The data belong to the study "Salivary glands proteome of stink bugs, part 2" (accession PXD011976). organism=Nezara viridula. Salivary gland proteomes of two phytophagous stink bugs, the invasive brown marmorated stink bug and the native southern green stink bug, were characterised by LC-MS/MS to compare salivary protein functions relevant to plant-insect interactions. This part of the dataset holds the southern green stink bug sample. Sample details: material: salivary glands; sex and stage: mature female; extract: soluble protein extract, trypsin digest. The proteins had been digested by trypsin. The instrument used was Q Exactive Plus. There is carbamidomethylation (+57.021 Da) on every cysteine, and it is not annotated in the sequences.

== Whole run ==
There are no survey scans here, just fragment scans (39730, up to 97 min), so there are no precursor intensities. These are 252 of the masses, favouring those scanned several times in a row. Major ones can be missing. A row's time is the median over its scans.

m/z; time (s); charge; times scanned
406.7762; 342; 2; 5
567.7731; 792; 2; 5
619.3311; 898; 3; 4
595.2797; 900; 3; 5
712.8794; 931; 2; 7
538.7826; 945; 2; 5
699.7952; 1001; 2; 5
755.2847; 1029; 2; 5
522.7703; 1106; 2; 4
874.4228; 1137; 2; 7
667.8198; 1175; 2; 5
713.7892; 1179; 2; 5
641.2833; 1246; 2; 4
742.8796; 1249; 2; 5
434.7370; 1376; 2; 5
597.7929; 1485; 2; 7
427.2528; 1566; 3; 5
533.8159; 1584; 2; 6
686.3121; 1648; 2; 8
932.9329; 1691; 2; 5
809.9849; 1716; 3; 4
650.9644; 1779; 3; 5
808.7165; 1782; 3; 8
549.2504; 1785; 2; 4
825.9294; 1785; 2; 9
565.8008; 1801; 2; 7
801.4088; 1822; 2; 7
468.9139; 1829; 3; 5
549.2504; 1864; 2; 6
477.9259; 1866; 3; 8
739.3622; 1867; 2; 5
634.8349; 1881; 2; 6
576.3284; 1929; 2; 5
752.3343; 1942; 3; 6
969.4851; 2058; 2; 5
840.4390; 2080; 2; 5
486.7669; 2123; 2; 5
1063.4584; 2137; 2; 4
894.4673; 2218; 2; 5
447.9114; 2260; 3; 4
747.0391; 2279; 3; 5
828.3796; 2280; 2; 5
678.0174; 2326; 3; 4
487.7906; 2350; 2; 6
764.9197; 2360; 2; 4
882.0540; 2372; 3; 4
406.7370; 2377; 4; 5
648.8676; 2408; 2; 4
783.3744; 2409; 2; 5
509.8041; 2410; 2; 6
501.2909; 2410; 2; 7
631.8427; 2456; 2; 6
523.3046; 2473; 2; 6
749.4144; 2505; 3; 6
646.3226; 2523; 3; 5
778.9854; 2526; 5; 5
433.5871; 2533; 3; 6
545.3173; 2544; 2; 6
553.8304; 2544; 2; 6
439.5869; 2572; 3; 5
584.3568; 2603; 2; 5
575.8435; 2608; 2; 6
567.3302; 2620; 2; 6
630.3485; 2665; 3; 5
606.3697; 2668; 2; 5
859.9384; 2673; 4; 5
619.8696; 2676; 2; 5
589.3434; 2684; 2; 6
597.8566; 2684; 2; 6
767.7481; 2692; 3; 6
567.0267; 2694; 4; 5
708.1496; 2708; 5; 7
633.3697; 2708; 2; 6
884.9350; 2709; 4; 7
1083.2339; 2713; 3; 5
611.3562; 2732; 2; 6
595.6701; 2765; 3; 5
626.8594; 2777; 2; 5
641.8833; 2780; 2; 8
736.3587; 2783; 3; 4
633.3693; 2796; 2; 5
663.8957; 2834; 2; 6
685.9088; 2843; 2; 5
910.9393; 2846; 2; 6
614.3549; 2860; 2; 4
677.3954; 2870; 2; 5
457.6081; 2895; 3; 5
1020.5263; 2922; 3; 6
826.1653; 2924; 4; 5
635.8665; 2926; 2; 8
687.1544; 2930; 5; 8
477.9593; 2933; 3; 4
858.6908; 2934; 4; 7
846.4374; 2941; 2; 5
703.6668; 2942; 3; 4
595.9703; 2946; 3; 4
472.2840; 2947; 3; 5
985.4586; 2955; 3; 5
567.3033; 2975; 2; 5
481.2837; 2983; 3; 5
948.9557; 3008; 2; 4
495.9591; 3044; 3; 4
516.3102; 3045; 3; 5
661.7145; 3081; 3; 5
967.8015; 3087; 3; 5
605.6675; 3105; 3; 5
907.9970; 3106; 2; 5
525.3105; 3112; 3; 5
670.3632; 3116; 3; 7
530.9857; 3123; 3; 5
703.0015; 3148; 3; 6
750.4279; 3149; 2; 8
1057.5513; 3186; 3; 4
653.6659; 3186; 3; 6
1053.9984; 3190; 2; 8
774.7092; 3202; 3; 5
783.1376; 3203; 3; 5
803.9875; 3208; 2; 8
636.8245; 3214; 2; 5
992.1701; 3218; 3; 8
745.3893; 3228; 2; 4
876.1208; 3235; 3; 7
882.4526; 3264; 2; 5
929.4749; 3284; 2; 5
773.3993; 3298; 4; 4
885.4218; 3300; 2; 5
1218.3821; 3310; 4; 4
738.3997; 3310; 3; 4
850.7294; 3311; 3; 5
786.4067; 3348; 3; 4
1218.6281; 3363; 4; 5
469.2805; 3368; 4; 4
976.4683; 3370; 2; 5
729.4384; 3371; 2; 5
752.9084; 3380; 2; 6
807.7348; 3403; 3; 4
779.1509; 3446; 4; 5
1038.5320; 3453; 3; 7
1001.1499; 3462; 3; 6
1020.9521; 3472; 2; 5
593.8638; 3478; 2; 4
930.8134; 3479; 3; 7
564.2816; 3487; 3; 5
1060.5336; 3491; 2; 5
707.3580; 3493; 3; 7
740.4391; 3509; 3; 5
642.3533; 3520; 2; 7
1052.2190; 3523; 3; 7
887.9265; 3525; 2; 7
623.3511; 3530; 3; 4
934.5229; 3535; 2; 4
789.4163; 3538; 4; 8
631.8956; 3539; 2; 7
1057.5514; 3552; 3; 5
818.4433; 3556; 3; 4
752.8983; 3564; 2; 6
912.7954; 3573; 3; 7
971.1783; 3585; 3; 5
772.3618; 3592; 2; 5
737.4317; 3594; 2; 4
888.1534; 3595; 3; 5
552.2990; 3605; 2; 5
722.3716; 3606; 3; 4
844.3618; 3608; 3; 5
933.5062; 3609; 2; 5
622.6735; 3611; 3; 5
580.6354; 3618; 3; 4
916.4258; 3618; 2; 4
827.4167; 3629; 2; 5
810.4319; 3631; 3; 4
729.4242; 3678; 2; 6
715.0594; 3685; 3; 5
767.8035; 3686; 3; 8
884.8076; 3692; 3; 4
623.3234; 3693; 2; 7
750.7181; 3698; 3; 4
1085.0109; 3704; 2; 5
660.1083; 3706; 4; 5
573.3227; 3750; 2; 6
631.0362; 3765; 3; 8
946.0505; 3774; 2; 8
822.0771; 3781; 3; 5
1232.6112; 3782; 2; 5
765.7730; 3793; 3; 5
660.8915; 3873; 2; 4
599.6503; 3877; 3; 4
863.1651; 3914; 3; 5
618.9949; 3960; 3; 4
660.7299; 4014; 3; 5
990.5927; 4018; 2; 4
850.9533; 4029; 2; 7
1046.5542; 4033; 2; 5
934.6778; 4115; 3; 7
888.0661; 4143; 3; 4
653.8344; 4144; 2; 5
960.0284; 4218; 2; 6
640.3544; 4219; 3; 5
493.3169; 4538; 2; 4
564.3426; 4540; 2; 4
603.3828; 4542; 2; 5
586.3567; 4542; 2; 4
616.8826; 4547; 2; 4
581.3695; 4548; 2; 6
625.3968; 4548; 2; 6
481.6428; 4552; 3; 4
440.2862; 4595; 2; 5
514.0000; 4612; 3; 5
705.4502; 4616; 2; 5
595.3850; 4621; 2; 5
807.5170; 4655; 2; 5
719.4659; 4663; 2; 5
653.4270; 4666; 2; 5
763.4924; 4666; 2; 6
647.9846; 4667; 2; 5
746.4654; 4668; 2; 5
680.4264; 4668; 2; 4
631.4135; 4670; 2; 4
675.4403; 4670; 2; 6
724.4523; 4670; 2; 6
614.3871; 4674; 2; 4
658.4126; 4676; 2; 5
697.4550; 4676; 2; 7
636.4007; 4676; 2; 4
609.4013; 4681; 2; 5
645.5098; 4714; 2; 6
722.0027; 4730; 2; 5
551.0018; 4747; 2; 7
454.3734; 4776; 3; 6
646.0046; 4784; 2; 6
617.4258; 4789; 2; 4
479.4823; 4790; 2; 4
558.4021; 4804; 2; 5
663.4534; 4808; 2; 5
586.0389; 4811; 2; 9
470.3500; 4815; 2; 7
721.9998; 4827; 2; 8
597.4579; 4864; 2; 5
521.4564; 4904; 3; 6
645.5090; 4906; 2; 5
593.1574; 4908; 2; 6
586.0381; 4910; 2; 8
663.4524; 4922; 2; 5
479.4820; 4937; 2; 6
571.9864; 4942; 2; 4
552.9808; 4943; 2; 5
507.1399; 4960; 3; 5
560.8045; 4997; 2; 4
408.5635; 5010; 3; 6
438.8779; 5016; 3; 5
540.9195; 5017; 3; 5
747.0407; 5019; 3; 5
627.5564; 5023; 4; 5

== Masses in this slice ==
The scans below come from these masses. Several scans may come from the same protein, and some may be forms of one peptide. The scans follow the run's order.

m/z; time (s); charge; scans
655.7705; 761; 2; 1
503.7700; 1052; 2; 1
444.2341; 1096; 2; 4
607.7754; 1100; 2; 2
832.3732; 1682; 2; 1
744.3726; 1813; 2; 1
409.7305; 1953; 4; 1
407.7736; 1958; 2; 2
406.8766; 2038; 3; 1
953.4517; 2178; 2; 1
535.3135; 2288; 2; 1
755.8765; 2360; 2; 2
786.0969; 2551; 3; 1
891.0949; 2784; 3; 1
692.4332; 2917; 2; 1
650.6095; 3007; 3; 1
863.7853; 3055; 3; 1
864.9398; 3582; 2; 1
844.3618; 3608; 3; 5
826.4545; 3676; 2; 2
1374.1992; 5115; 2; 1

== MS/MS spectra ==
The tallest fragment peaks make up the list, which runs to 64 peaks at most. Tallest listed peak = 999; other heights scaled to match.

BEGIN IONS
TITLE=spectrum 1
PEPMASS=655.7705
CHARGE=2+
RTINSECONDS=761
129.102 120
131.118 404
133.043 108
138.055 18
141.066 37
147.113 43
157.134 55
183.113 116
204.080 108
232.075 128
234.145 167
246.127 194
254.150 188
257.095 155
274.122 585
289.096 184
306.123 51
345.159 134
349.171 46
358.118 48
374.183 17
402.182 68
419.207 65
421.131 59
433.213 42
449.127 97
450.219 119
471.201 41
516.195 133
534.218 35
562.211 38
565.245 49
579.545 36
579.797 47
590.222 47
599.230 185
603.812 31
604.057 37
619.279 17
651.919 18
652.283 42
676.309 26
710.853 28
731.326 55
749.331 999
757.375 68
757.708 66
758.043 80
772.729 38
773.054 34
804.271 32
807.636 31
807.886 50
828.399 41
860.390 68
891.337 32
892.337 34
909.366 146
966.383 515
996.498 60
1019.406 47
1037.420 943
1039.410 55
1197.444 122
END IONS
Peak assignments:
- y1 +K, 147.113
- y2 +S, 234.145
- y3 +D, 349.171
- y4 +T, 450.219
- y5 +D, 565.245
- y6 +S, 652.283
- y7 +P, 749.331
- y8 +C, 909.366
- y9 +G, 966.383
- y10 +A, 1037.420
- y11 +C, 1197.444
- y11^2+, 599.230
- b2 +IC, 274.122
- b3 +A, 345.159
- b4 +G, 402.182
- b5 +C, 562.211
- y1-18, 129.102
- y7-18, 731.326
- y8-17, 892.337
- y10-18, 1019.406
- y11-18^2+, 590.222
- a2, 246.127
- a4, 374.183
- a5, 534.218
- int(CA-28), 204.080
- int(CA), 232.075
- int(CAG), 289.096
- int(CAGC), 449.127
- int(PSDTD), 516.195
- immonium C(cam), 133.043
Suggested sequence: ICAGCPSDTDSK
Conf.: secure, 99%
Protein: Cysteine proteinase CG12163 (NEZAVI_LOCUS409, A0A9P0DVW3)

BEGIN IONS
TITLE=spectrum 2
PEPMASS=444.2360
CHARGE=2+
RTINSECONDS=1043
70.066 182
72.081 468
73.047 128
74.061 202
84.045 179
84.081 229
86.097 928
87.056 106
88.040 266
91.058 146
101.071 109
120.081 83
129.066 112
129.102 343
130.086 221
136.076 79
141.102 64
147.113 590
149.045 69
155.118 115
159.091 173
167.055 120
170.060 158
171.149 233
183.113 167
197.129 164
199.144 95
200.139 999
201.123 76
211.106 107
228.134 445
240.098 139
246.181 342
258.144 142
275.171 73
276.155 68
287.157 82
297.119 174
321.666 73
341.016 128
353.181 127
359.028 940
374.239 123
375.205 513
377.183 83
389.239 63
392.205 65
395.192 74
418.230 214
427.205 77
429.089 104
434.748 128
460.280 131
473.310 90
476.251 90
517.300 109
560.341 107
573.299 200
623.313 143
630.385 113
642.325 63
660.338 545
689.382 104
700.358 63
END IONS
Peak assignments:
- y1 +K, 147.113
- y3 +PM, 375.205
- y4 +T, 476.251
- y5^2+ +P, 287.157
- y6 +S, 660.338
- b2 +NL, 228.134
- y1-18, 129.102
- y1-17, 130.086
- y6-18, 642.325
- y6-18^2+, 321.666
- b2-17, 211.106
- b4-17, 395.192
- a1, 87.056
- a2, 200.139
- int(LS-18), 183.113
- int(LS), 201.123
- immonium P, 70.066
- immonium T, 74.061
- immonium K-17, 84.081
- immonium L/I, 86.097
Suggested sequence: NLSPTPMK
Conf.: secure, 99%
Protein: Clathrin light chain (NEZAVI_LOCUS4894, A0A9P0EFV2)

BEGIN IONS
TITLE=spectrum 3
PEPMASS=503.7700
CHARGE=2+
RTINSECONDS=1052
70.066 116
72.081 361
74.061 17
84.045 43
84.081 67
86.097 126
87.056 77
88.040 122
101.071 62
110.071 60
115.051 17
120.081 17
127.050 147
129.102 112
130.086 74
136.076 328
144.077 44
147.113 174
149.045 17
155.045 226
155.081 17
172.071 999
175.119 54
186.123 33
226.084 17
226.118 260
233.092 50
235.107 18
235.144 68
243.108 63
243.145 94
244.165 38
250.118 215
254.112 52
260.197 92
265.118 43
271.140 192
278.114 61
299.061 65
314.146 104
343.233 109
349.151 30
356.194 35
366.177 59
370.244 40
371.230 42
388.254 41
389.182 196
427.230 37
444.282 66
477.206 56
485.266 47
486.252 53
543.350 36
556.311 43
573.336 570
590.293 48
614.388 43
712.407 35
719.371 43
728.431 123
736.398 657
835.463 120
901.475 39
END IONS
Peak assignments:
- y1 +K, 147.113
- y3 +PV, 343.233
- y4 +T, 444.282
- y5 +V, 543.350
- y6 +A, 614.388
- y7 +N, 728.431
- b2 +NY, 278.114
- y1-18, 129.102
- y1-17, 130.086
- a1, 87.056
- a2, 250.118
- int(YNA), 349.151
- immonium P, 70.066
- immonium V, 72.081
- immonium T, 74.061
- immonium K-17, 84.081
- immonium Y, 136.076
Suggested sequence: NYNAVTPVK selected as M+1
Conf.: probable, 85%
Protein: Cysteine proteinase CG12163 (NEZAVI_LOCUS409, A0A9P0DVW3)

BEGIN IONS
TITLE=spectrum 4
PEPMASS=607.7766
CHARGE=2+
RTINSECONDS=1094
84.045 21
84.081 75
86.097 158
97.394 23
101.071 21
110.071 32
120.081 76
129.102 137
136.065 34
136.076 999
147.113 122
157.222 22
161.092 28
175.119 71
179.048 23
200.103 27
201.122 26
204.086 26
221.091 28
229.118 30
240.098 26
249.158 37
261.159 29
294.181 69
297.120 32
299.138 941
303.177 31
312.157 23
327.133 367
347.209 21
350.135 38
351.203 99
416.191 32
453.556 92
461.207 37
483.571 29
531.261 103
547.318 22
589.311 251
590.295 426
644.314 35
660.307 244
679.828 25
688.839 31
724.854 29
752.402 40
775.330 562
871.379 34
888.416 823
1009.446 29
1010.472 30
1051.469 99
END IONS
Peak assignments: no ion series assigned
Suggested sequence: no reliable match

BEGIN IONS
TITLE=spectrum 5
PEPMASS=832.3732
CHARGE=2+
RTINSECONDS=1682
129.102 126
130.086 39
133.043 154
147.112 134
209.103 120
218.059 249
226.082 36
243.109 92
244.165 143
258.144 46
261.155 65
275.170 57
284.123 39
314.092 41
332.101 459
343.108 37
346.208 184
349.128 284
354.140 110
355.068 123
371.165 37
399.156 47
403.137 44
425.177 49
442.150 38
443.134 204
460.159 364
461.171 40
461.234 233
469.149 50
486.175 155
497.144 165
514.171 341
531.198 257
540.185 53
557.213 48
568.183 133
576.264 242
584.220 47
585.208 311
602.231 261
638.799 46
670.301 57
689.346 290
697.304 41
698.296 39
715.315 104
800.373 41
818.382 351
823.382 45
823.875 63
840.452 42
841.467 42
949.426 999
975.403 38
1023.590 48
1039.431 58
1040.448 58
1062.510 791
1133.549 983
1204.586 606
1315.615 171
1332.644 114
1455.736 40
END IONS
Peak assignments:
- y1 +K, 147.112
- y2 +Q, 275.170
- y3 +A, 346.208
- y4 +D, 461.234
- y5 +D, 576.264
- y6 +L, 689.346
- y7 +E, 818.382
- y8 +M, 949.426
- y9 +I, 1062.510
- y10 +A, 1133.549
- y11 +A, 1204.586
- y12 +Q, 1332.644
- b2 +CG, 218.059
- b3 +N, 332.101
- b4 +Q, 460.159
- b5 +A, 531.198
- b6 +A, 602.231
- b7 +I, 715.315
- b9 +ME, 975.403
- y1-18, 129.102
- y1-17, 130.086
- y2-17, 258.144
- y7-18, 800.373
- y12-17, 1315.615
- b3-18, 314.092
- b4-18, 442.150
- b4-17, 443.134
- b5-17, 514.171
- b6-18, 584.220
- b6-17, 585.208
- b7-18, 697.304
- b7-17, 698.296
- a1, 133.043
- int(NQ), 243.109
- int(GNQA), 371.165
Suggested sequence: CGNQAAIMELDDAQK
Conf.: secure, 99%
Protein: Serine/threonine-protein phosphatase (NEZAVI_LOCUS9671, A0A9P0HEN4)

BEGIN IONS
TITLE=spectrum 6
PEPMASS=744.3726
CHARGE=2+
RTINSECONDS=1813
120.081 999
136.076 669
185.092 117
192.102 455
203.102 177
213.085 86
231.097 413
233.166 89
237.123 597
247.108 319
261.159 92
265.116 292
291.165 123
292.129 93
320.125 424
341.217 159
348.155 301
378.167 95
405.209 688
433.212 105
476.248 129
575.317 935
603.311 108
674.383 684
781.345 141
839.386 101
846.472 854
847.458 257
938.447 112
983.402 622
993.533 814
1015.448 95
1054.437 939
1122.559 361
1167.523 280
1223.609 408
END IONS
Peak assignments:
- y3 +SGK, 291.165
- y4 +N, 405.209
- y6 +GI, 575.317
- y7 +V, 674.383
- y9 +TA, 846.472
- y10 +F, 993.533
- y11 +E, 1122.559
- y12 +T, 1223.609
- b2 +YT, 265.116
- y12-18^2+, 603.311
- b2-18, 247.108
- b3-18, 348.155
- a2, 237.123
- int(TT-18), 185.092
- int(TT), 203.102
- int(TE-18), 213.085
- int(TE), 231.097
- int(AVGI), 341.217
- int(TEF), 378.167
- immonium F, 120.081
- immonium Y, 136.076
Suggested sequence: YTTEFTAVGINSGK
Conf.: secure, 99%
Protein: Cysteine proteinase CG12163 (NEZAVI_LOCUS409, A0A9P0DVW3)

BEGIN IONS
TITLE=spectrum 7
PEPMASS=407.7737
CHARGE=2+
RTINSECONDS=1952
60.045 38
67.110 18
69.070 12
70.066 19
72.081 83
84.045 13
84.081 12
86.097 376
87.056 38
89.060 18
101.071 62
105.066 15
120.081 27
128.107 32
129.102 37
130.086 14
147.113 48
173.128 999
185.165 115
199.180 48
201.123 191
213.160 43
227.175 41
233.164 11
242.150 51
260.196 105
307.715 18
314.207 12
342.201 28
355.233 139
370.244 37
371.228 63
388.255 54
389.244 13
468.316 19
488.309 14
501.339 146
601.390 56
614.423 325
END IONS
Peak assignments:
- y1 +K, 147.113
- y2 +L, 260.196
- y3 +Q, 388.255
- y4 +L, 501.339
- y5 +I, 614.423
- y5^2+, 307.715
- b2 +SI, 201.123
- b3 +I, 314.207
- y1-18, 129.102
- y1-17, 130.086
- y3-18, 370.244
- y3-17, 371.228
- a1, 60.045
- a2, 173.128
- int(II-28), 199.180
- int(II), 227.175
- int(LQ), 242.150
- int(ILQ), 355.233
- int(IILQ), 468.316
- immonium Q-17, 84.045
- immonium K-17, 84.081
- immonium L/I, 86.097
- immonium Q, 101.071
Suggested sequence: SIILQLK
Conf.: secure, 99%
Protein: Clathrin light chain (NEZAVI_LOCUS4894, A0A9P0EFV2)

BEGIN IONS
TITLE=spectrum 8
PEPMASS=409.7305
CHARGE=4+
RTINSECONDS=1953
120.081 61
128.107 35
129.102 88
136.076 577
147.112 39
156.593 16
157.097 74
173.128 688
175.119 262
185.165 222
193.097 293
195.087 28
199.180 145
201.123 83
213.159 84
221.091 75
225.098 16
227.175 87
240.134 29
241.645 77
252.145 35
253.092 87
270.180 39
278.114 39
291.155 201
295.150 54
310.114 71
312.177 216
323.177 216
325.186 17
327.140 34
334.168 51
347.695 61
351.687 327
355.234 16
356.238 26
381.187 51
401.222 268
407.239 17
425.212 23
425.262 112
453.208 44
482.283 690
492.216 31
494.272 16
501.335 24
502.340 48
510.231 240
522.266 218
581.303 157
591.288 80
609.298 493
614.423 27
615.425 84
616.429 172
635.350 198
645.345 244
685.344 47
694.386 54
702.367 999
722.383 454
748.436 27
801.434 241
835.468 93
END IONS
Peak assignments:
- y1 +R, 175.119
- y2 +H, 312.177
- y2^2+, 156.593
- y3 +I, 425.262
- y4 +G, 482.283
- y4^2+, 241.645
- y5 +Y, 645.345
- y5^2+, 323.177
- y6 +G, 702.367
- y6^2+, 351.687
- y7 +V, 801.434
- y7^2+, 401.222
- b2 +SL, 201.123
- b4 +DH, 453.208
- b5 +G, 510.231
- b6 +V, 609.298
- b7 +L, 722.383
- b8 +I, 835.468
- y2-17, 295.150
- y6-17, 685.344
- b5-18, 492.216
- b6-18, 591.288
- a2, 173.128
- a4, 425.212
- a6, 581.303
- a7, 694.386
- int(GV-28), 129.102
- int(GV), 157.097
- int(VL-28), 185.165
- int(GY-28), 193.097
- int(HG), 195.087
- int(LI-28), 199.180
- int(VL), 213.159
- int(GY), 221.091
- int(DH-28), 225.098
- int(LI), 227.175
- int(DH), 253.092
- int(GVL), 270.180
- int(GYG), 278.114
- int(DHG), 310.114
- int(HGVL), 407.239
- immonium Y, 136.076
Suggested sequence: SLDHGVLIVGYGIHR
Conf.: secure, 99%
Protein: Cysteine proteinase CG12163 (NEZAVI_LOCUS409, A0A9P0DVW3)

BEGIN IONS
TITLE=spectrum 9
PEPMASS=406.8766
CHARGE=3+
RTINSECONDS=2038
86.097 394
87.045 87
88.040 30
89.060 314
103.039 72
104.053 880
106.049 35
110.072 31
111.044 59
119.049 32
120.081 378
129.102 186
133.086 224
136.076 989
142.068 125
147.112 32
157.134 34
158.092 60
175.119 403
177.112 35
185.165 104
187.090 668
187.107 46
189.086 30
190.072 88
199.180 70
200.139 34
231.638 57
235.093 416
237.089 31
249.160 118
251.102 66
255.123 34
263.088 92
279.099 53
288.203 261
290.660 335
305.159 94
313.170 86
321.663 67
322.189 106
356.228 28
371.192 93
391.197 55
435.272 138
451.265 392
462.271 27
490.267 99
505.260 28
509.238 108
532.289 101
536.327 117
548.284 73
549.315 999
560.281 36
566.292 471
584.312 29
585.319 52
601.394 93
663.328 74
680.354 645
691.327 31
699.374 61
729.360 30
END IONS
Peak assignments:
- y1 +R, 175.119
- y2 +L, 288.203
- y3 +Y, 451.265
- y4 +D, 566.292
- y5 +Y, 729.360
- b3 +FKD, 391.197
- b4 +V, 490.267
- y1-17, 158.092
- y4-18, 548.284
- a4, 462.271
- immonium L/I, 86.097
- immonium D, 88.040
- immonium F, 120.081
- immonium Y, 136.076
Suggested sequence: FKDVYDYLR
Conf.: secure, 99%
Protein: Protein farnesyltransferase/geranylgeranyltransferase type-1 subunit alpha (NEZAVI_LOCUS1164, A0A9P0H2A9)

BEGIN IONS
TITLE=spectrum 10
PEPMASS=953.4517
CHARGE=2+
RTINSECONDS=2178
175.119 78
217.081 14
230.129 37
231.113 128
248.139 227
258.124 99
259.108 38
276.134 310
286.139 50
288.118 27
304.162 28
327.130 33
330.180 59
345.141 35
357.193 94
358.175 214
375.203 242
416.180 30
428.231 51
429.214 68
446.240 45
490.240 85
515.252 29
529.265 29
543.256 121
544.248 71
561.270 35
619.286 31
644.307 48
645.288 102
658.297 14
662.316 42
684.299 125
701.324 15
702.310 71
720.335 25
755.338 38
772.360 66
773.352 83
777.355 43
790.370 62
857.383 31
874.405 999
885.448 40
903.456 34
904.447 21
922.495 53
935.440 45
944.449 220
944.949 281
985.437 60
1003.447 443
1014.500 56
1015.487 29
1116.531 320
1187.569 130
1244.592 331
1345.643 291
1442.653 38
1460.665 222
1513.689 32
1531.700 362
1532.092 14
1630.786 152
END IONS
Peak assignments:
- y1 +R, 175.119
- y2 +E, 304.162
- y3 +W, 490.240
- y4 +E, 619.286
- y5 +T, 720.335
- y6 +G, 777.355
- y7 +P, 874.405
- y8 +E, 1003.447
- y9 +I, 1116.531
- y10 +A, 1187.569
- y11 +G, 1244.592
- y12 +T, 1345.643
- y13 +D, 1460.665
- y14 +A, 1531.700
- y15 +V, 1630.786
- b2 +QF, 276.134
- b3 +V, 375.203
- b4 +A, 446.240
- b5 +D, 561.270
- b6 +T, 662.316
- b8 +GA, 790.370
- b9 +I, 903.456
- y7-17, 857.383
- y8-18, 985.437
- y13-18, 1442.653
- y14-18, 1513.689
- b2-18, 258.124
- b2-17, 259.108
- b3-18, 357.193
- b3-17, 358.175
- b4-18, 428.231
- b4-17, 429.214
- b5-18, 543.256
- b6-18, 644.307
- b6-17, 645.288
- b7-18, 701.324
- b7-17, 702.310
- b8-18, 772.360
- b8-17, 773.352
- b9-18, 885.448
- a2, 248.139
- parent-18^2+, 944.449
- parent-17^2+, 944.949
- int(DT), 217.081
- int(VAD), 286.139
- int(ADT), 288.118
- int(ADTG), 345.141
Suggested sequence: QFVADTGAIEPGTEWER
Conf.: secure, 99%
Protein: Clathrin light chain (NEZAVI_LOCUS4894, A0A9P0EFV2)

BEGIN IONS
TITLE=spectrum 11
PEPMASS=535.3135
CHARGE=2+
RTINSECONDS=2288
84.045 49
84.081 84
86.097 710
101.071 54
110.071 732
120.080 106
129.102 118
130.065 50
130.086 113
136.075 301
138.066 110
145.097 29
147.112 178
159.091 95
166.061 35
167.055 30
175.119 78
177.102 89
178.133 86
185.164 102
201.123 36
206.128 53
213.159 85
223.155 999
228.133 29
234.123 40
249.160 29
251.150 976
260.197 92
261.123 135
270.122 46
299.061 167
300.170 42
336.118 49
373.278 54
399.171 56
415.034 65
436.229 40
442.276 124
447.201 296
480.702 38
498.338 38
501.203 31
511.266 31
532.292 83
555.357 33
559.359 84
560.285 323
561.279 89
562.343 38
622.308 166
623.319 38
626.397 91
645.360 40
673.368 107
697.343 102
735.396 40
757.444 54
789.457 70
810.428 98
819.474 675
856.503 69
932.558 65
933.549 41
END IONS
Peak assignments:
- y1 +K, 147.112
- y2 +I, 260.197
- y3 +L, 373.278
- y4 +W, 559.359
- y6 +PY, 819.474
- y7 +L, 932.558
- b2 +HL, 251.150
- b4 +PY, 511.266
- b5 +W, 697.343
- b6 +L, 810.428
- y1-18, 129.102
- y1-17, 130.086
- a2, 223.155
- int(PY), 261.123
- int(WL), 300.170
- int(PYW), 447.201
- int(LPYW), 560.285
- int(PYWLI), 673.368
- immonium K-17, 84.081
- immonium L/I, 86.097
- immonium H, 110.071
- immonium Y, 136.075
- immonium W, 159.091
Suggested sequence: HLPYWLIK
Conf.: secure, 99%
Protein: Cysteine proteinase CG12163 (NEZAVI_LOCUS409, A0A9P0DVW3)
Further peaks fit a co-eluting peptide: QWYEAHYALPLGR, 3+, precursor 535.27. Ions: y1 175.119, y4 442.276, y5 555.357, y6 626.397, y7 789.457

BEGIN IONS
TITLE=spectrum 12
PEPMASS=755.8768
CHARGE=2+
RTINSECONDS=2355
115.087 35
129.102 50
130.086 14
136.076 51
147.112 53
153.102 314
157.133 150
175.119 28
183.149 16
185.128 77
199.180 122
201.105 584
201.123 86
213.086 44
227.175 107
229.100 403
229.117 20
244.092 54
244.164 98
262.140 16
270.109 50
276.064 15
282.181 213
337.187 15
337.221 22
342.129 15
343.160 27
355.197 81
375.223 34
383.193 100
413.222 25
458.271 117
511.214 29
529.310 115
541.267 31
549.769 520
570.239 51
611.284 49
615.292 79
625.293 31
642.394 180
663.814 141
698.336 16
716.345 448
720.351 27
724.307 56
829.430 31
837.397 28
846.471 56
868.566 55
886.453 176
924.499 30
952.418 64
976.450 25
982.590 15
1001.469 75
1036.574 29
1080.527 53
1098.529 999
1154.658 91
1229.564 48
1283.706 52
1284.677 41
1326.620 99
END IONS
Peak assignments: no ion series assigned
Suggested sequence: not identified

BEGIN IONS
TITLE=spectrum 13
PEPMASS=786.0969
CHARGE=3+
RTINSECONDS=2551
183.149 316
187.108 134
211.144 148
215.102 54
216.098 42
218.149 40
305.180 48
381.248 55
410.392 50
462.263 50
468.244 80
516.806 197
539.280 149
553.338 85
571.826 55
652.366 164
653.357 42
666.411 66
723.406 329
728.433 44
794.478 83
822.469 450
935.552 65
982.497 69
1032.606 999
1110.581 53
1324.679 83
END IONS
Peak assignments:
- y2 +AK, 218.149
- y3 +S, 305.180
- y4 +Y, 468.244
- y5 +A, 539.280
- y6 +I, 652.366
- y7 +A, 723.406
- y8 +V, 822.469
- y9 +I, 935.552
- y10 +P, 1032.606
- y10^2+, 516.806
- b2 +DV, 215.102
- b5 +KPI, 553.338
- b6 +L, 666.411
- b7 +Q, 794.478
- b8^2+ +E, 462.263
- b12, 1324.679
- y11-18^2+, 571.826
- a2, 187.108
- int(PI-28), 183.149
- int(PI), 211.144
- int(SQ), 216.098
- int(PIVA), 381.248
Suggested sequence: DVKPILQEEGSQPIVAIAYSAK
Conf.: secure, 99%
Protein: Protein farnesyltransferase/geranylgeranyltransferase type-1 subunit alpha (NEZAVI_LOCUS1164, A0A9P0H2A9)

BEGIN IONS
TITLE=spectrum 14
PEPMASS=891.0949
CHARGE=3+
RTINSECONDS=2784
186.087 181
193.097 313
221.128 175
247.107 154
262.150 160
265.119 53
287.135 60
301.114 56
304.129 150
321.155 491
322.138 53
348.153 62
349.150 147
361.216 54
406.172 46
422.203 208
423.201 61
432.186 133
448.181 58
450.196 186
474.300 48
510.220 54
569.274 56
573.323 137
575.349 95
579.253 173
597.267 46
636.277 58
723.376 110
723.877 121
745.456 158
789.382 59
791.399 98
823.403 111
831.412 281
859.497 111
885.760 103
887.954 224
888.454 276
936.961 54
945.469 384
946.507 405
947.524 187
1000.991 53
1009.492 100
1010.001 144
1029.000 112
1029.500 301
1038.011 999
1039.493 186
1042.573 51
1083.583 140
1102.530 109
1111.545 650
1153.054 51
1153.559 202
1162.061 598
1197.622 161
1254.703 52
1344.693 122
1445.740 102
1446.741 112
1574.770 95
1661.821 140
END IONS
Peak assignments:
- y2 +SR, 262.150
- y3 +V, 361.216
- y4 +L, 474.300
- y5 +T, 575.349
- y7 +GL, 745.456
- y8 +N, 859.497
- y10 +HS, 1083.583
- y11 +N, 1197.622
- y12 +F, 1344.693
- y13 +T, 1445.740
- y13^2+, 723.376
- y14 +E, 1574.770
- y15 +S, 1661.821
- y15^2+, 831.412
- y16^2+ +I, 887.954
- y17^2+ +D, 945.469
- y18^2+ +Q, 1009.492
- y19^2+ +G, 1038.011
- y20^2+ +F, 1111.545
- y21^2+ +T, 1162.061
- b3 +GAG, 186.087
- b4 +Y, 349.150
- b5 +T, 450.196
- b6 +F, 597.267
- y17-17^2+, 936.961
- y18-17^2+, 1000.991
- y19-18^2+, 1029.000
- y19-17^2+, 1029.500
- y20-18^2+, 1102.530
- y21-18^2+, 1153.054
- y21-17^2+, 1153.559
- b5-18, 432.186
- b6-18, 579.253
- b7-18, 636.277
- a4, 321.155
- a5, 422.203
- int(YT-18), 247.107
- int(YT), 265.119
- int(GQD), 301.114
- int(GYT-18), 304.129
- int(GYT), 322.138
- int(FGQD), 448.181
- y13^2+ isotope, 723.877
- y16^2+ isotope, 888.454
- y18^2+ isotope, 1010.001
- y13 isotope, 1446.741
Suggested sequence: GAGYTFGQDISETFNHSNGLTLVSR
Conf.: secure, 99%
Protein: Serine/threonine-protein phosphatase (NEZAVI_LOCUS9671, A0A9P0HEN4)

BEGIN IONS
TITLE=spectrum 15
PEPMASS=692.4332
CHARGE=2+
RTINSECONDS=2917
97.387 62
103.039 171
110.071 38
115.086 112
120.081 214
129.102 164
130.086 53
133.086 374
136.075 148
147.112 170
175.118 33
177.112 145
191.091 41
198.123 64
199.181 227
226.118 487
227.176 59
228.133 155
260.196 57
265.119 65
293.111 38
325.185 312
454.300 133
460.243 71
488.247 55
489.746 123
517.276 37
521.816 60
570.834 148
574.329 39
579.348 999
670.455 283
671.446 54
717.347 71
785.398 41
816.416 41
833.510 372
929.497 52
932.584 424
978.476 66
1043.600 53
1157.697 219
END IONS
Peak assignments:
- y1 +K, 147.112
- y2 +I, 260.196
- y6, 670.455
- y7 +Y, 833.510
- y8 +V, 932.584
- y10 +PQ, 1157.697
- y10^2+, 579.348
- b2 +IL, 227.176
- y1-18, 129.102
- y1-17, 130.086
- y9-17, 1043.600
- y9-18^2+, 521.816
- y10-17^2+, 570.834
- a2, 199.181
- int(PQ-28), 198.123
- int(PQ), 226.118
- int(QV), 228.133
- int(PQV), 325.185
- int(PQVY), 488.247
- immonium Y, 136.075
Suggested sequence: ILPQVYPISIIK
Conf.: probable, 95%
Protein: Very long-chain fatty acid transport protein (NEZAVI_LOCUS2204, A0A9P0H2J1)

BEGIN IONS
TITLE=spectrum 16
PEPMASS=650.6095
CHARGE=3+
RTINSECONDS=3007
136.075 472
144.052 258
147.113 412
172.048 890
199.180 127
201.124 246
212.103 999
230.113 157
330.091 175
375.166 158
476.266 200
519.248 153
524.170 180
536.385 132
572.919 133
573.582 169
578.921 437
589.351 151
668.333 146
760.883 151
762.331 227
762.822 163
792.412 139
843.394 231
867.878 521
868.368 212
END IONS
Peak assignments: no ion series assigned
Suggested sequence: no peptide assigned

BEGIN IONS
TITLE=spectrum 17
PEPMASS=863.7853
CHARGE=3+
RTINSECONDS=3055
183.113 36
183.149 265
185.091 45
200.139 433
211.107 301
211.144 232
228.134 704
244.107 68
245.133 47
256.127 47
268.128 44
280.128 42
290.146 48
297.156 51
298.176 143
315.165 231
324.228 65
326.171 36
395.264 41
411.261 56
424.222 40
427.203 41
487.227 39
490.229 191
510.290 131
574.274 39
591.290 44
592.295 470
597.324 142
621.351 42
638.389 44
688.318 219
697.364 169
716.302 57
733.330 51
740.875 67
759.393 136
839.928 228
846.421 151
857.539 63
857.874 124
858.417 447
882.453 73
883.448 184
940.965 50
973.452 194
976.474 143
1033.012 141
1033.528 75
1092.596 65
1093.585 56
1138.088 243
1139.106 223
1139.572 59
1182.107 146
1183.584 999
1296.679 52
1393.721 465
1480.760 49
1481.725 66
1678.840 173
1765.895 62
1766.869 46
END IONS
Peak assignments:
- y2 +DR, 290.146
- y3 +H, 427.203
- y4 +F, 574.274
- y5 +N, 688.318
- y7 +GI, 858.417
- y8 +D, 973.452
- y8^2+, 487.227
- y10 +PL, 1183.584
- y10^2+, 592.295
- y11 +L, 1296.679
- y12 +P, 1393.721
- y12^2+, 697.364
- y13 +S, 1480.760
- y13^2+, 740.875
- y15 +PT, 1678.840
- y15^2+, 839.928
- y16 +S, 1765.895
- y16^2+, 883.448
- y17^2+ +D, 940.965
- y18^2+ +A, 976.474
- y19^2+ +L, 1033.012
- y21^2+ +PL, 1138.088
- b2 +NL, 228.134
- b3 +S, 315.165
- b6 +PLL, 638.389
- b2-17, 211.107
- b3-18, 297.156
- b6-17, 621.351
- a2, 200.139
- int(PL-28), 183.149
- int(SP), 185.091
- int(PL), 211.144
- int(LSP), 298.176
- int(PLL), 324.228
- int(PLD), 326.171
- int(PLLA), 395.264
- int(LSPL), 411.261
- int(PLLAD), 510.290
- int(PLLADS), 597.324
Suggested sequence: NLSPLLADSPTSPLPLDGINFHDR
Conf.: secure, 99%
Protein: Very long-chain fatty acid transport protein (NEZAVI_LOCUS2204, A0A9P0H2J1)

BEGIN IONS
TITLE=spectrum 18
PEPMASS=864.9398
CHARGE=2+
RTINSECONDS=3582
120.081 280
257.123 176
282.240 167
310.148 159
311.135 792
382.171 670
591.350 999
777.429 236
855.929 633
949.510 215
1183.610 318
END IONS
Peak assignments:
- y5, 591.350
- y6 +W, 777.429
- y8 +AT, 949.510
- y10 +SF, 1183.610
- b2 +QQ, 257.123
- b3-18, 310.148
- b3-17, 311.135
- b4-17, 382.171
- parent-18^2+, 855.929
- immonium F, 120.081
Suggested sequence: QQAAFSFATWPFSLK
Conf.: probable, 90%
Protein: Acetyl-coenzyme A transporter 1 (NEZAVI_LOCUS7351, A0A9P0H8V4)

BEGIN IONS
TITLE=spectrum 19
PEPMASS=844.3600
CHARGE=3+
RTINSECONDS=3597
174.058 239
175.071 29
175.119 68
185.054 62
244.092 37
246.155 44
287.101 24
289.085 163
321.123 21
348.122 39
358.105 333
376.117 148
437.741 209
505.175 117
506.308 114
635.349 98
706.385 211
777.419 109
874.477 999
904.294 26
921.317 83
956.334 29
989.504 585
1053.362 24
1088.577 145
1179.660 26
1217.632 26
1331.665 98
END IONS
Peak assignments:
- y1 +R, 175.119
- y2 +A, 246.155
- y4 +FL, 506.308
- y5 +E, 635.349
- y6 +A, 706.385
- y7 +A, 777.419
- y8 +P, 874.477
- y8^2+, 437.741
- y9 +D, 989.504
- y10 +V, 1088.577
- y12 +NE, 1331.665
- b1 +(+42.01)-M, 174.058
- b2 +D, 289.085
- b3 +S, 376.117
- b8, 956.334
- b3-18, 358.105
- b4-18, 505.175
- b9-18, 1053.362
- a3, 348.122
- int(EN), 244.092
- int(GDN), 287.101
Suggested sequence: (+42.01)-MDSFGDNFDENEVDPAAEFLAR
Conf.: secure, 99%
Protein: Clathrin light chain (NEZAVI_LOCUS4894, A0A9P0EFV2)

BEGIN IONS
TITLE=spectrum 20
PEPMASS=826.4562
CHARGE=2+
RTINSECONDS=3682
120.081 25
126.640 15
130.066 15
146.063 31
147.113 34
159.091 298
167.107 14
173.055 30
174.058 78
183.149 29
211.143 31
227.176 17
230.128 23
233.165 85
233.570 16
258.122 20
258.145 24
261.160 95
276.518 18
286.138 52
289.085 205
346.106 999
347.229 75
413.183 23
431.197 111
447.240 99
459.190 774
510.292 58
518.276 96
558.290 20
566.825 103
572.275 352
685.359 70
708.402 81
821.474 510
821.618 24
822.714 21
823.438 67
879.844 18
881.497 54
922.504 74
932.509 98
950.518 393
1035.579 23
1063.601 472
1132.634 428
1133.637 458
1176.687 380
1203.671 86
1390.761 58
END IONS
Peak assignments:
- y6, 708.402
- y7 +D, 823.438
- y8 +V, 922.504
- y9 +I, 1035.579
- y10 +P, 1132.634
- y10^2+, 566.825
- y11 +A, 1203.671
- b2 +LF, 261.160
- b3 +W, 447.240
- b4 +A, 518.276
- a2, 233.165
- immonium F, 120.081
- immonium W, 159.091
- y10 isotope, 1133.637
Suggested sequence: LFWAPIVDSVYLAR selected as M+2
Conf.: secure, 99%
Protein: Acetyl-coenzyme A transporter 1 (NEZAVI_LOCUS7351, A0A9P0H8V4)

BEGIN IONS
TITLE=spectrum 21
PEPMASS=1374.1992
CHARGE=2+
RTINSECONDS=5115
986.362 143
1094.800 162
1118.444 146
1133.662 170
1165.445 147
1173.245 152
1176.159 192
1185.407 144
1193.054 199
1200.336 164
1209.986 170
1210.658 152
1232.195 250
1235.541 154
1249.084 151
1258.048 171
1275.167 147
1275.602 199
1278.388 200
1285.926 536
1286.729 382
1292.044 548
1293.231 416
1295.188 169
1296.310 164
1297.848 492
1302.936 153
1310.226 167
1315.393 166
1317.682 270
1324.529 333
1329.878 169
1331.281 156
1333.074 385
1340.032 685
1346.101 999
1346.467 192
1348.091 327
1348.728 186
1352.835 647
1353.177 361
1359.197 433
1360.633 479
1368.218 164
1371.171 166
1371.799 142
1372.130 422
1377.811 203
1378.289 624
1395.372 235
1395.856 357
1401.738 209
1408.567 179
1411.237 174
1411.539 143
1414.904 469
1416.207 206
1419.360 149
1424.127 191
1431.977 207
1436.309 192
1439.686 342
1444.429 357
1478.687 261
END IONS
Peak assignments: no ion series assigned
Suggested sequence: not identified

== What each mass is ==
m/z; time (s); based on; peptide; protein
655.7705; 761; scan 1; ICAGCPSDTDSK; Cysteine proteinase CG12163 (A0A9P0DVW3)
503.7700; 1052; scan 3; NYNAVTPVK selected as M+1; Cysteine proteinase CG12163 (A0A9P0DVW3)
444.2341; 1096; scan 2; NLSPTPMK; Clathrin light chain (A0A9P0EFV2)
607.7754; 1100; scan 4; not assigned; -
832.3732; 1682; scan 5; CGNQAAIMELDDAQK; Serine/threonine-protein phosphatase (A0A9P0HEN4)
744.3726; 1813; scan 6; YTTEFTAVGINSGK; Cysteine proteinase CG12163 (A0A9P0DVW3)
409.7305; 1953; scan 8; SLDHGVLIVGYGIHR; Cysteine proteinase CG12163 (A0A9P0DVW3)
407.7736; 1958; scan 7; SIILQLK; Clathrin light chain (A0A9P0EFV2)
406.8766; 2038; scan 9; FKDVYDYLR; Protein farnesyltransferase/geranylgeranyltransferase type-1 subunit alpha (A0A9P0H2A9)
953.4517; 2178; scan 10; QFVADTGAIEPGTEWER; Clathrin light chain (A0A9P0EFV2)
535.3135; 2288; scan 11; HLPYWLIK; Cysteine proteinase CG12163 (A0A9P0DVW3)
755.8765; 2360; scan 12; not assigned; -
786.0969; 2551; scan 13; DVKPILQEEGSQPIVAIAYSAK; Protein farnesyltransferase/geranylgeranyltransferase type-1 subunit alpha (A0A9P0H2A9)
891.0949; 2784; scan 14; GAGYTFGQDISETFNHSNGLTLVSR; Serine/threonine-protein phosphatase (A0A9P0HEN4)
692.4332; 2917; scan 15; ILPQVYPISIIK; Very long-chain fatty acid transport protein (A0A9P0H2J1)
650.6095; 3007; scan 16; not assigned; -
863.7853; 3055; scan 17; NLSPLLADSPTSPLPLDGINFHDR; Very long-chain fatty acid transport protein (A0A9P0H2J1)
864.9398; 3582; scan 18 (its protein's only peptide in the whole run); QQAAFSFATWPFSLK; Acetyl-coenzyme A transporter 1 (A0A9P0H8V4) (rests on one peptide)
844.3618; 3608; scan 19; (+42.01)-MDSFGDNFDENEVDPAAEFLAR; Clathrin light chain (A0A9P0EFV2)
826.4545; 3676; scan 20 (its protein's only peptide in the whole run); LFWAPIVDSVYLAR selected as M+2; Acetyl-coenzyme A transporter 1 (A0A9P0H8V4) (rests on one peptide)
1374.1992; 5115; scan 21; not assigned; -

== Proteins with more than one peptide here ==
- Scans 1, 3, 6, 8 and 11: 5 peptides of Cysteine proteinase CG12163 (NEZAVI_LOCUS409, A0A9P0DVW3). These scans cover residues 23-34, 76-89, 587-595, 736-750 and 757-764 of its 797 residues.
- Scans 2, 7, 10 and 19: 4 peptides of Clathrin light chain (NEZAVI_LOCUS4894, A0A9P0EFV2). These scans cover residues 1-22, 78-85, 152-168 and 191-197 of its 207 residues.
- Scans 5 and 14: 2 peptides of Serine/threonine-protein phosphatase (NEZAVI_LOCUS9671, A0A9P0HEN4). These scans cover residues 225-249 and 279-293 of its 319 residues.
- Scans 9 and 13: 2 peptides of Protein farnesyltransferase/geranylgeranyltransferase type-1 subunit alpha (NEZAVI_LOCUS1164, A0A9P0H2A9). These scans cover residues 25-55 of its 338 residues.
- Scans 15 and 17: 2 peptides of Very long-chain fatty acid transport protein (NEZAVI_LOCUS2204, A0A9P0H2J1). These scans cover residues 268-291 and 460-471 of its 693 residues.
- Scans 18 and 20: 2 peptides of Acetyl-coenzyme A transporter 1 (NEZAVI_LOCUS7351, A0A9P0H8V4). These scans cover residues 65-93 of its 508 residues.